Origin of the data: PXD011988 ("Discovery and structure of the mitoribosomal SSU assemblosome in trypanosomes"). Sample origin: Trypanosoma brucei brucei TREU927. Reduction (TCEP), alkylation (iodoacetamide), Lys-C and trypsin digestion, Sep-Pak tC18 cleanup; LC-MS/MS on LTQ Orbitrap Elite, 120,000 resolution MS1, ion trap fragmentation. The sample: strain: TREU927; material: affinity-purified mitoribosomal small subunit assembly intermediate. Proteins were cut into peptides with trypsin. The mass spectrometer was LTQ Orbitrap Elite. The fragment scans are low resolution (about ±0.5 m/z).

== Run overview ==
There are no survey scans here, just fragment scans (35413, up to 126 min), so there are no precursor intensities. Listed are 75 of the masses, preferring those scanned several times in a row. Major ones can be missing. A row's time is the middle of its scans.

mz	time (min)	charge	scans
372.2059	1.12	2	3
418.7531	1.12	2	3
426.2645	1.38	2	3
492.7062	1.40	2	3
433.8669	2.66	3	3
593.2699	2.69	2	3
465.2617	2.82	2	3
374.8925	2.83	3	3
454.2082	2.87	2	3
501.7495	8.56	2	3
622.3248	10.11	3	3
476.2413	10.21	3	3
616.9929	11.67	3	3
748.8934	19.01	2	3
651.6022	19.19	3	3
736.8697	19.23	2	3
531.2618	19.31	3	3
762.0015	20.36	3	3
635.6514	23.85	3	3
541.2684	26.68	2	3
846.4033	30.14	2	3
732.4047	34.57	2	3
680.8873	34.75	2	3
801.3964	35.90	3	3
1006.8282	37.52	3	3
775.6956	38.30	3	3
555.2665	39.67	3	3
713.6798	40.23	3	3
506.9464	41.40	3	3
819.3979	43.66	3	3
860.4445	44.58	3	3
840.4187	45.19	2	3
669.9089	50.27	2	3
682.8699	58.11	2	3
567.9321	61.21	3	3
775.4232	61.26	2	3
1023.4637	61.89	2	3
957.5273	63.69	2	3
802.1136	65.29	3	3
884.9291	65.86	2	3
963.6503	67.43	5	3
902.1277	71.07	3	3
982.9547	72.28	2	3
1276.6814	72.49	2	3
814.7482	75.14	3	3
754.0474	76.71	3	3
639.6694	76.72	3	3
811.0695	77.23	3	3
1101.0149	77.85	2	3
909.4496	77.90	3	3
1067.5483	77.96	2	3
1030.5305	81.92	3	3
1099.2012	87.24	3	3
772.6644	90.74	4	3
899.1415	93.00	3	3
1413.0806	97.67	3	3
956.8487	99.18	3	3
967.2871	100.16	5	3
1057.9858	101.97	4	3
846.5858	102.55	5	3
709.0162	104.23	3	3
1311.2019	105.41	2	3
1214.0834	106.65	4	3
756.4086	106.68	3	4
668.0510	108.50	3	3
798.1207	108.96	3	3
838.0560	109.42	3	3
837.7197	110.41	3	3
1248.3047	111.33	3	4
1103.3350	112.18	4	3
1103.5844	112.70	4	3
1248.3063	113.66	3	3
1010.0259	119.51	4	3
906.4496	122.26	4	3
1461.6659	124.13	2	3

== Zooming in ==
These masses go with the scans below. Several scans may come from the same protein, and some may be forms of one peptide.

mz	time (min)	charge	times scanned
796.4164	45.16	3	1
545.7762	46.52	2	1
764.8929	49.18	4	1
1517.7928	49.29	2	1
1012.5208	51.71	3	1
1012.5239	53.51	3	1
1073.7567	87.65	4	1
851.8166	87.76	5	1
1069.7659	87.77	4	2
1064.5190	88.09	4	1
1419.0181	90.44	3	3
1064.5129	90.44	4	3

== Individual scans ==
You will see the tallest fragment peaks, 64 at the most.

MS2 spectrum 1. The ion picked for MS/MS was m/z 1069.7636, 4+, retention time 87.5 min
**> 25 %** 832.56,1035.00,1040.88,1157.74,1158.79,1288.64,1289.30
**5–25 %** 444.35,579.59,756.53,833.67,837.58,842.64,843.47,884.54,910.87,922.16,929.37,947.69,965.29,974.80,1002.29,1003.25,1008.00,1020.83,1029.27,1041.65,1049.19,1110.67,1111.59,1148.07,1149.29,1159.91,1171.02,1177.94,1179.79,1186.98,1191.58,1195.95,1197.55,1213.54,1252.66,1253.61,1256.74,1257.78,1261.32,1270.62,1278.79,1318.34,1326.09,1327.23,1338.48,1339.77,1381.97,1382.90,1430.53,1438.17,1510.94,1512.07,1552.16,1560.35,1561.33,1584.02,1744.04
Top hit: EANHLNGTC[Carbamidomethyl]IC[Carbamidomethyl]FGQVADGLDVVQEIEQVPIDPSGFPSLK, carrying a sodium ion in place of a proton (+21.982 Da) at an undetermined site 40% or other 60%
Protein: Peptidyl-prolyl cis-trans isomerase (Tb11.01.1215, Q383Y4), if the peptide is right
Matched peaks:
444.35 y_4
579.59 y_11²⁺
832.56 y_8
833.67 y_8 isotope
837.58 b_8
947.69 y_9
1110.67 b_10
1111.59 b_10 isotope
1157.74 y_11
1158.79 y_11 isotope
1253.61 b_11-NH3
1256.74 y_12
1261.32 b_23²⁺
1270.62 b_11
1288.64 y_24²⁺
1430.53 y_27²⁺
1510.94 b_27²⁺
1560.35 b_28²⁺
1584.02 y_29²⁺

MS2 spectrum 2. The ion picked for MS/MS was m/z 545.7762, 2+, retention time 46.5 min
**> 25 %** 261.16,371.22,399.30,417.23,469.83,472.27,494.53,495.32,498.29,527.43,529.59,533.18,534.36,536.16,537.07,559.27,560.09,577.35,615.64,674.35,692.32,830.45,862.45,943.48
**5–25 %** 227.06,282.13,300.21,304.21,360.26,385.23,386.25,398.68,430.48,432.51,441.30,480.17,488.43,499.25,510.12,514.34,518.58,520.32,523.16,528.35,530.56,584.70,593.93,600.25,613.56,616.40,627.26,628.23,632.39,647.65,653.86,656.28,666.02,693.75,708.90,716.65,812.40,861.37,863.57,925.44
Top hit: VSIVDC[Carbamidomethyl]GVLE 99%
Protein: Peptidyl-prolyl cis-trans isomerase (Tb11.01.1215, Q383Y4)
Matched peaks:
261.16 y_2
282.13 b_3-H2O
300.21 b_3
360.26 y_3
399.30 b_4
417.23 y_4
514.34 b_5
577.35 y_5
656.28 b_6-H2O
674.35 b_6
692.32 y_6
812.40 b_8-H2O
830.45 b_8
925.44 b_9-H2O
943.48 b_9

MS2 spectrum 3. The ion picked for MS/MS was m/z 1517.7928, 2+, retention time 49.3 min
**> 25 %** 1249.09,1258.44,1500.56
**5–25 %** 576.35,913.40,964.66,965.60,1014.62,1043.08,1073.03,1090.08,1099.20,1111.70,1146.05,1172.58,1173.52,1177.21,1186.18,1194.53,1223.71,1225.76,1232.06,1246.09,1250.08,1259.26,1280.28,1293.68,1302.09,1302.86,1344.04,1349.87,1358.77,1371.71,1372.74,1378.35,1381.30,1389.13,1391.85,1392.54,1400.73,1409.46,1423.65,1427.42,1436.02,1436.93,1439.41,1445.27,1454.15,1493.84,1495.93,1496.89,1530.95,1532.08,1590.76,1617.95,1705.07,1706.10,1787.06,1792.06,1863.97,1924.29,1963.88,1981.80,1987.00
Top hit: ASVFDKPGLVGTASSSPNAHGSQFFILTAK 90%
Protein: Peptidyl-prolyl cis-trans isomerase (Tb11.01.1215, Q383Y4)
Matched peaks:
1014.62 b_10
1111.70 y_10
1194.53 y_24²⁺
1225.76 b_13-H2O
1258.44 y_25²⁺
1302.86 a_14 or y_12-NH3
1358.77 b_27²⁺
1409.46 b_28²⁺
1530.95 y_14
1617.95 y_15
1705.07 y_16
1706.10 y_16 isotope
1787.06 b_19
1792.06 y_17

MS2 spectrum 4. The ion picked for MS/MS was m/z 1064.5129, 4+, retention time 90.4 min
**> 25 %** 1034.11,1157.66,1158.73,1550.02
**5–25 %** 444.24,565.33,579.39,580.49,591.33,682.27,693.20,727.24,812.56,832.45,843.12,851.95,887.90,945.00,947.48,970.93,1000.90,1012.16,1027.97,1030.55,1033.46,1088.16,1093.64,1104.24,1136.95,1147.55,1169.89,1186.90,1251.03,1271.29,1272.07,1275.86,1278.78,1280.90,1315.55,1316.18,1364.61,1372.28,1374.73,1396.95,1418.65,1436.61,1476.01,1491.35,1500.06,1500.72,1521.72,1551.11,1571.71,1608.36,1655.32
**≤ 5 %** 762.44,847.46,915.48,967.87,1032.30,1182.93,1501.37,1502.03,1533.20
Top hit: EANHLN[Deamidated]GTC[Carbamidomethyl]IC[Carbamidomethyl]FGQVADGLDVVQEIEQVPIDPSGFPSLK 75% or EAN[Deamidated]HLNGTC[Carbamidomethyl]IC[Carbamidomethyl]FGQVADGLDVVQEIEQVPIDPSGFPSLK 5% or other 20%
Positional isomers that this scan does not fully resolve.
Protein: Peptidyl-prolyl cis-trans isomerase (Tb11.01.1215, Q383Y4), if the peptide is right
Matched peaks (top candidate):
444.24 y_4
565.33 b_5
579.39 y_11²⁺
591.33 y_5
693.20 y_13²⁺
832.45 y_8
851.95 b_15²⁺
945.00 b_17²⁺
947.48 y_9
1136.95 b_21²⁺
1157.66 y_11
1158.73 y_11 isotope
1186.90 b_22²⁺
1271.29 b_11
1418.65 b_12
1491.35 b_27-H2O²⁺
1550.02 b_28²⁺

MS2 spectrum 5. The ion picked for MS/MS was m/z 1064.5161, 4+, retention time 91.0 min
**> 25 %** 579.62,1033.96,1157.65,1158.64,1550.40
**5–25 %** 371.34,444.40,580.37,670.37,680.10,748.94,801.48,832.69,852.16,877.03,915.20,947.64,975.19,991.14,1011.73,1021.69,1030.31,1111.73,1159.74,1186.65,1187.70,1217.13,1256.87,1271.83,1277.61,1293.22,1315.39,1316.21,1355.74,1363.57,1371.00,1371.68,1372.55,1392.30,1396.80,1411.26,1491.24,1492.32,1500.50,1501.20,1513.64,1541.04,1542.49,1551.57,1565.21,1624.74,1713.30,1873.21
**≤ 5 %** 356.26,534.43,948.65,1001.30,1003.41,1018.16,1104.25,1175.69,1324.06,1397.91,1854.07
Top hit: EANHLN[Deamidated]GTC[Carbamidomethyl]IC[Carbamidomethyl]FGQVADGLDVVQEIEQVPIDPSGFPSLK 65% or EAN[Deamidated]HLNGTC[Carbamidomethyl]IC[Carbamidomethyl]FGQVADGLDVVQEIEQVPIDPSGFPSLK 10% or other 25%
Positional isomers that this scan does not fully resolve.
Protein: Peptidyl-prolyl cis-trans isomerase (Tb11.01.1215, Q383Y4), if the peptide is right
Matched peaks (top candidate):
444.40 y_4
579.62 y_11²⁺
832.69 y_8
852.16 b_15²⁺
947.64 y_9
948.65 y_9 isotope
1030.31 b_19²⁺
1111.73 b_10
1157.65 y_11
1158.64 y_11 isotope
1186.65 b_22²⁺
1256.87 y_12
1271.83 b_11
1277.61 y_24²⁺
1315.39 b_24²⁺
1363.57 b_25-NH3²⁺
1371.68 b_25²⁺
1500.50 b_27²⁺
1513.64 y_14
1541.04 b_28-H2O²⁺

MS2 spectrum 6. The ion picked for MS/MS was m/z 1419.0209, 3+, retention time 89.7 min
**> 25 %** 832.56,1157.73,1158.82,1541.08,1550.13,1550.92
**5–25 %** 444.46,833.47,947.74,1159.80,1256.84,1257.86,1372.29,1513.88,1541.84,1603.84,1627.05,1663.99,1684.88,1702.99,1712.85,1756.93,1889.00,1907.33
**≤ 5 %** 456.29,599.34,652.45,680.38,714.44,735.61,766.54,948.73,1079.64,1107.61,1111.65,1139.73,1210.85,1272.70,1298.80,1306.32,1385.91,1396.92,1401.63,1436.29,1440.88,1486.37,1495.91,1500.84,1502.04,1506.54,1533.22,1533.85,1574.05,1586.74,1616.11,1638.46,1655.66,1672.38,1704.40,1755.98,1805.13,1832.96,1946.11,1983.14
Top hit: EANHLN[Deamidated]GTC[Carbamidomethyl]IC[Carbamidomethyl]FGQVADGLDVVQEIEQVPIDPSGFPSLK 75% or EAN[Deamidated]HLNGTC[Carbamidomethyl]IC[Carbamidomethyl]FGQVADGLDVVQEIEQVPIDPSGFPSLK 15% or other 10%
Positional isomers that this scan does not fully resolve.
Protein: Peptidyl-prolyl cis-trans isomerase (Tb11.01.1215, Q383Y4)
Matched peaks (top candidate):
444.46 y_4
652.45 a_6
680.38 b_6
735.61 y_7
832.56 y_8
833.47 y_8 isotope
947.74 y_9
948.73 y_9 isotope
1111.65 b_10
1139.73 y_11-H2O
1157.73 y_11
1158.82 y_11 isotope
1256.84 y_12
1257.86 y_12 isotope
1306.32 b_24-H2O²⁺
1401.63 b_12-NH3
1436.29 b_26²⁺
1495.91 y_14-H2O
1513.88 y_14
1541.08 b_28-H2O²⁺
1550.13 b_28²⁺
1586.74 b_14-NH3
1603.84 b_14
1627.05 y_15
1684.88 b_15-H2O
1702.99 b_15
1756.93 b_16-NH3
1832.96 b_34²⁺
1889.00 b_17
1983.14 y_18

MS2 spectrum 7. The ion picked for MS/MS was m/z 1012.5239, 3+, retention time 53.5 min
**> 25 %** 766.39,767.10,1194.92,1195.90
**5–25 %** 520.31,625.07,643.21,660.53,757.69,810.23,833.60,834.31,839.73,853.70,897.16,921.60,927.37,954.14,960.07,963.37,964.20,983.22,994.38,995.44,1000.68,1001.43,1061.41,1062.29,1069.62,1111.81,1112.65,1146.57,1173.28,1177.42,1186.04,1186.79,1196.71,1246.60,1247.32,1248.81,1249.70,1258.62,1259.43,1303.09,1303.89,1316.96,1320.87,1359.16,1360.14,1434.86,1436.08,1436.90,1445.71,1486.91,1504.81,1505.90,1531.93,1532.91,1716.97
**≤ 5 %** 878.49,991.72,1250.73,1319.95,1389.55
Top hit: ASVFDKPGLVGTASSSPN[Deamidated]AHGSQFFILTAK 65% or ASVFDKPGLVGTASSSPNAHGSQ[Deamidated]FFILTAK 25%
Positional isomers that this scan does not fully resolve.
Protein: Peptidyl-prolyl cis-trans isomerase (Tb11.01.1215, Q383Y4)
Matched peaks (top candidate):
520.31 b_5
625.07 y_11²⁺
660.53 y_12²⁺
810.23 y_15²⁺
839.73 y_7
853.70 y_16²⁺
897.16 y_17²⁺
960.07 y_28³⁺
963.37 b_20²⁺
991.72 b_21²⁺
1061.41 y_21²⁺
1111.81 y_10
1146.57 y_23²⁺
1186.04 y_24-H2O²⁺
1194.92 y_24²⁺
1248.81 y_11
1303.09 b_26²⁺
1319.95 y_12
1434.86 y_13
1445.71 b_29²⁺
1486.91 b_16-H2O
1504.81 b_16
1505.90 b_16 isotope
1531.93 y_14
1532.91 y_14 isotope
1716.97 b_18

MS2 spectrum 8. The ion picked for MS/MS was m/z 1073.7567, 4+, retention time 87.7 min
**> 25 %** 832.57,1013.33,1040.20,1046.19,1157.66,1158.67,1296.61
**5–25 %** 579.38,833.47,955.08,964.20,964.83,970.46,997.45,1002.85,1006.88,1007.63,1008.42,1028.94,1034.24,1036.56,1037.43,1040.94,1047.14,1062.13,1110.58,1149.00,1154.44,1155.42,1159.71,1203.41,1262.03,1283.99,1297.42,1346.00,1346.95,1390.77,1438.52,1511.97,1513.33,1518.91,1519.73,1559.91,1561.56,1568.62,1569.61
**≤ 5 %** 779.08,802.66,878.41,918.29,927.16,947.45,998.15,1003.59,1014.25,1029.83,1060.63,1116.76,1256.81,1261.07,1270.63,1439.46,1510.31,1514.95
Top hit: EANHLNGTC[Carbamidomethyl]IC[Carbamidomethyl]FGQVADGLDVVQEIEQVPIDPSGFPSLK and a potassium ion in place of a proton (+37.956 Da), position not fixed by the fragments 40% or other 60%
Protein: Peptidyl-prolyl cis-trans isomerase (Tb11.01.1215, Q383Y4), if the peptide is right
Matched peaks:
579.38 y_11²⁺
832.57 y_8
833.47 y_8 isotope
947.45 y_9
997.45 b_9
1060.63 y_10
1110.58 b_10
1157.66 y_11
1158.67 y_11 isotope
1203.41 y_22²⁺
1256.81 y_12
1270.63 b_11
1296.61 y_24²⁺
1346.00 y_25²⁺
1438.52 y_27²⁺
1511.97 y_28²⁺
1518.91 b_27²⁺
1568.62 b_28²⁺

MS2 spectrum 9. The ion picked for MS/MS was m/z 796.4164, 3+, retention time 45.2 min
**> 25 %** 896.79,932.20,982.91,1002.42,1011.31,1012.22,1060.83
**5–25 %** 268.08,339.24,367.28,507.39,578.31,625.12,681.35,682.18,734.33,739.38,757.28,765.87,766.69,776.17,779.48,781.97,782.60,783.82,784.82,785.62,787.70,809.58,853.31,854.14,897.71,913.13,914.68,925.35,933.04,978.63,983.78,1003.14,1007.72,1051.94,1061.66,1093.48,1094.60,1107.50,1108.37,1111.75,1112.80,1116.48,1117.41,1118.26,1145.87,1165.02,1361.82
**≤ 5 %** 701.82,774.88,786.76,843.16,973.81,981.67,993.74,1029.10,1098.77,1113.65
Top hit: PGLVGTASSSPNAHGSQFFILTAK 99%
Protein: Peptidyl-prolyl cis-trans isomerase (Tb11.01.1215, Q383Y4)
Matched peaks:
268.08 b_3
339.24 a_4
367.28 b_4
507.39 b_6-H2O
578.31 b_7-H2O
625.12 y_11²⁺
774.88 b_17²⁺
809.58 y_15²⁺
853.31 y_16²⁺
896.79 y_17²⁺
932.20 y_18²⁺
978.63 b_20²⁺
982.91 y_19²⁺
1011.31 y_20²⁺
1060.83 y_21²⁺
1111.75 y_10
1112.80 y_10 isotope
1145.87 y_23²⁺

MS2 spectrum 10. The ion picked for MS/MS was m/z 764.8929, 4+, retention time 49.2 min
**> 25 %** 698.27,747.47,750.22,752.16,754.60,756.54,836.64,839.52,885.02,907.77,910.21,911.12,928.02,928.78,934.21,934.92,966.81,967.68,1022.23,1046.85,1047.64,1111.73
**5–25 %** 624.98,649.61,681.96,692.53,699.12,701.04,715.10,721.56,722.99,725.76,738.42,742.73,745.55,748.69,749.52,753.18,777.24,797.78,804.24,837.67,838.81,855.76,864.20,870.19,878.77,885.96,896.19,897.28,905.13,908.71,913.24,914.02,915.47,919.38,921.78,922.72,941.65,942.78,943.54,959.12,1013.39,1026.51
Top hit: no reliable match

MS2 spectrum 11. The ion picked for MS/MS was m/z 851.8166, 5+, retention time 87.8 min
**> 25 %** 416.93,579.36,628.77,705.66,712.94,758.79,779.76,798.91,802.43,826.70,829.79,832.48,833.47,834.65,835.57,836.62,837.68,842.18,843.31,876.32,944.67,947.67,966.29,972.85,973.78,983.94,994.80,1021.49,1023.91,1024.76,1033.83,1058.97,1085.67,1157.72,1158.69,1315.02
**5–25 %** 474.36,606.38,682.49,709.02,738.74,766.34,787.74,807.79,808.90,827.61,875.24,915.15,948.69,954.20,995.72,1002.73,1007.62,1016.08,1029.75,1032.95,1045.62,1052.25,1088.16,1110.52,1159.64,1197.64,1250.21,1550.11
Top hit: EANHLNGTC[Carbamidomethyl]IC[Carbamidomethyl]FGQVADGLDVVQEIEQVPIDPSGFPSLK picked at isotope +1 70% or EANHLN[Deamidated]GTC[Carbamidomethyl]IC[Carbamidomethyl]FGQVADGLDVVQEIEQVPIDPSGFPSLK 10% or other 20%
Protein: Peptidyl-prolyl cis-trans isomerase (Tb11.01.1215, Q383Y4), if the peptide is right
Matched peaks (top candidate):
416.93 y_8²⁺
474.36 y_9²⁺
579.36 y_11²⁺
832.48 y_8
837.68 b_8
944.67 b_17²⁺
947.67 y_9
948.69 y_9 isotope
1029.75 b_19²⁺
1110.52 b_10
1157.72 y_11
1158.69 y_11 isotope
1250.21 b_23²⁺
1315.02 b_24²⁺

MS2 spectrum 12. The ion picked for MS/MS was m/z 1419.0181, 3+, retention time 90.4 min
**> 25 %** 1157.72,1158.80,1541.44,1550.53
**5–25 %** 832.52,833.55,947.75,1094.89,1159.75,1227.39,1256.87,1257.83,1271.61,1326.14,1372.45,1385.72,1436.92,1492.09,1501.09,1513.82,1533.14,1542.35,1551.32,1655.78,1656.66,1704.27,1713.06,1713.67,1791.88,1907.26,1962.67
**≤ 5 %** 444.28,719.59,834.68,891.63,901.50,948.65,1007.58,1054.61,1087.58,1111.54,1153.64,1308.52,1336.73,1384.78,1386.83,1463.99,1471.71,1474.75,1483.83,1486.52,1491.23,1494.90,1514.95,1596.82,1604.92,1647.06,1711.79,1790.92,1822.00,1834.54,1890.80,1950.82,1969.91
Top hit: EANHLN[Deamidated]GTC[Carbamidomethyl]IC[Carbamidomethyl]FGQVADGLDVVQEIEQVPIDPSGFPSLK 70% or EAN[Deamidated]HLNGTC[Carbamidomethyl]IC[Carbamidomethyl]FGQVADGLDVVQEIEQVPIDPSGFPSLK 15% or other 15%
Positional isomers that this scan does not fully resolve.
Protein: Peptidyl-prolyl cis-trans isomerase (Tb11.01.1215, Q383Y4), if the peptide is right
Matched peaks (top candidate):
444.28 y_4
832.52 y_8
947.75 y_9
948.65 y_9 isotope
1087.58 b_20²⁺
1111.54 b_10
1157.72 y_11
1158.80 y_11 isotope
1256.87 y_12
1257.83 y_12 isotope
1271.61 b_11
1384.78 y_13
1483.83 y_28-H2O²⁺
1513.82 y_14
1514.95 y_14 isotope

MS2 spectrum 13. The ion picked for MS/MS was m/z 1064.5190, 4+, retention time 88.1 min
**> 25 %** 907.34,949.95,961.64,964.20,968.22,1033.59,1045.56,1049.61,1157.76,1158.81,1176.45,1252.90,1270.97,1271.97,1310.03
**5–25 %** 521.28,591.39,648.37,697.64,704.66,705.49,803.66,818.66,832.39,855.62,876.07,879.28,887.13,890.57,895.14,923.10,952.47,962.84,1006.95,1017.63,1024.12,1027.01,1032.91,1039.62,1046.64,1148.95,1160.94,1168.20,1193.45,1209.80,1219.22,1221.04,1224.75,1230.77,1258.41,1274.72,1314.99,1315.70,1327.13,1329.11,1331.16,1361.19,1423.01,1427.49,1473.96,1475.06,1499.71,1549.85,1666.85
Top hit: EANHLNGTC[Carbamidomethyl]IC[Carbamidomethyl]FGQVADGLDVVQEIEQVPIDPSGFPSLK picked at isotope +1 60% or EANHLN[Deamidated]GTC[Carbamidomethyl]IC[Carbamidomethyl]FGQVADGLDVVQEIEQVPIDPSGFPSLK 25% or other 15%
A deamidated peptide is hard to tell from a heavier isotope of the unmodified one.
Protein: Peptidyl-prolyl cis-trans isomerase (Tb11.01.1215, Q383Y4), if the peptide is right
Matched peaks (top candidate):
591.39 y_5
648.37 y_6
832.39 y_8
887.13 b_16²⁺
1157.76 y_11
1158.81 y_11 isotope
1314.99 b_24²⁺
1327.13 y_25²⁺
1499.71 b_27²⁺

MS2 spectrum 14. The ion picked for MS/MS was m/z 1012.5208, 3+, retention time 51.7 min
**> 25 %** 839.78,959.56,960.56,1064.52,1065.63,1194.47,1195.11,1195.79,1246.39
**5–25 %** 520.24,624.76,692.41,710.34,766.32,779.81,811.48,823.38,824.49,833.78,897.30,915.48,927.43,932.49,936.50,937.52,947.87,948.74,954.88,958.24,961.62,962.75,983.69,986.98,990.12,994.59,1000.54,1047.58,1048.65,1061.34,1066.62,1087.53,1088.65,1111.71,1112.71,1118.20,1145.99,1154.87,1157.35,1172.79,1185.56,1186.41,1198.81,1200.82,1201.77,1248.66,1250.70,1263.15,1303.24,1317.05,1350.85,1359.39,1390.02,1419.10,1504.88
Top hit: ASVFDKPGLVGTASSSPN[Deamidated]AHGSQFFILTAK 80% or other 20%
Protein: Peptidyl-prolyl cis-trans isomerase (Tb11.01.1215, Q383Y4), if the peptide is right
Matched peaks:
520.24 b_5
692.41 y_6
839.78 y_7 or y_25³⁺
897.30 y_17²⁺
915.48 b_9
932.49 y_18²⁺
1061.34 y_21²⁺
1111.71 y_10
1112.71 y_10 isotope
1154.87 b_12-H2O
1172.79 b_12 or b_24²⁺
1194.47 y_24²⁺
1246.39 b_25²⁺
1248.66 y_11
1359.39 b_27²⁺
1390.02 y_27²⁺
1504.88 b_16

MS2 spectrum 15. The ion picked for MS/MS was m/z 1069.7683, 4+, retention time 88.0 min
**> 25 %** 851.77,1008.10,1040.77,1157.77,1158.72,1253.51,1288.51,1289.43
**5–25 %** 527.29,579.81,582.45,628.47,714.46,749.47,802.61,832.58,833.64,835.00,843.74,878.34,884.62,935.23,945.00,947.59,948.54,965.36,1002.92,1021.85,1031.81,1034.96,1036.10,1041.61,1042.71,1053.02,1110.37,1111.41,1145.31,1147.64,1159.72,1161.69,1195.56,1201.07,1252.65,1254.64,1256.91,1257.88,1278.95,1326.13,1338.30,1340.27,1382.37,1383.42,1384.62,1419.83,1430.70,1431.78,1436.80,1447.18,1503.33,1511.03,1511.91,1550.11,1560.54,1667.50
Top hit: none found

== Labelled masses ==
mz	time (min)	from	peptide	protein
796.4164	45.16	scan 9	PGLVGTASSSPNAHGSQFFILTAK	Peptidyl-prolyl cis-trans isomerase (Q383Y4)
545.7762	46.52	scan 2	VSIVDC[Carbamidomethyl]GVLE	Peptidyl-prolyl cis-trans isomerase (Q383Y4)
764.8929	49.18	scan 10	not assigned	-
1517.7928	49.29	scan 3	ASVFDKPGLVGTASSSPNAHGSQFFILTAK	Peptidyl-prolyl cis-trans isomerase (Q383Y4)
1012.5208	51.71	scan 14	ASVFDKPGLVGTASSSPN[Deamidated]AHGSQFFILTAK (uncertain)	Peptidyl-prolyl cis-trans isomerase (Q383Y4), if the peptide is right
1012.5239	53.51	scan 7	ASVFDKPGLVGTASSSPN[Deamidated]AHGSQFFILTAK (site uncertain)	Peptidyl-prolyl cis-trans isomerase (Q383Y4)
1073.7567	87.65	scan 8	EANHLNGTC[Carbamidomethyl]IC[Carbamidomethyl]FGQVADGLDVVQEIEQVPIDPSGFPSLK with a potassium ion in place of a proton (+37.956 Da); the site is not settled (only a guess)	Peptidyl-prolyl cis-trans isomerase (Q383Y4), if the peptide is right
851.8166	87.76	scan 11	EANHLNGTC[Carbamidomethyl]IC[Carbamidomethyl]FGQVADGLDVVQEIEQVPIDPSGFPSLK picked at isotope +1 (uncertain)	Peptidyl-prolyl cis-trans isomerase (Q383Y4), if the peptide is right
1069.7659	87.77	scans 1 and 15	EANHLNGTC[Carbamidomethyl]IC[Carbamidomethyl]FGQVADGLDVVQEIEQVPIDPSGFPSLK plus a sodium ion in place of a proton (+21.982 Da), site not determined (only a guess)	Peptidyl-prolyl cis-trans isomerase (Q383Y4), if the peptide is right
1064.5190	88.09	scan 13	EANHLNGTC[Carbamidomethyl]IC[Carbamidomethyl]FGQVADGLDVVQEIEQVPIDPSGFPSLK picked at isotope +1 (uncertain)	Peptidyl-prolyl cis-trans isomerase (Q383Y4), if the peptide is right
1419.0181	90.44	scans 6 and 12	EANHLN[Deamidated]GTC[Carbamidomethyl]IC[Carbamidomethyl]FGQVADGLDVVQEIEQVPIDPSGFPSLK (site uncertain)	Peptidyl-prolyl cis-trans isomerase (Q383Y4)
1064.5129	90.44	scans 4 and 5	EANHLN[Deamidated]GTC[Carbamidomethyl]IC[Carbamidomethyl]FGQVADGLDVVQEIEQVPIDPSGFPSLK (uncertain)	Peptidyl-prolyl cis-trans isomerase (Q383Y4), if the peptide is right

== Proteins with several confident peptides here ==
- Scans 2, 3, 6, 7 and 9: 4 peptides of Peptidyl-prolyl cis-trans isomerase (Tb11.01.1215, Q383Y4). These scans cover residues 112-190 of its 190 residues. Scans 1, 4, 5, 8, 11, 12, 13 and 14 may belong here too.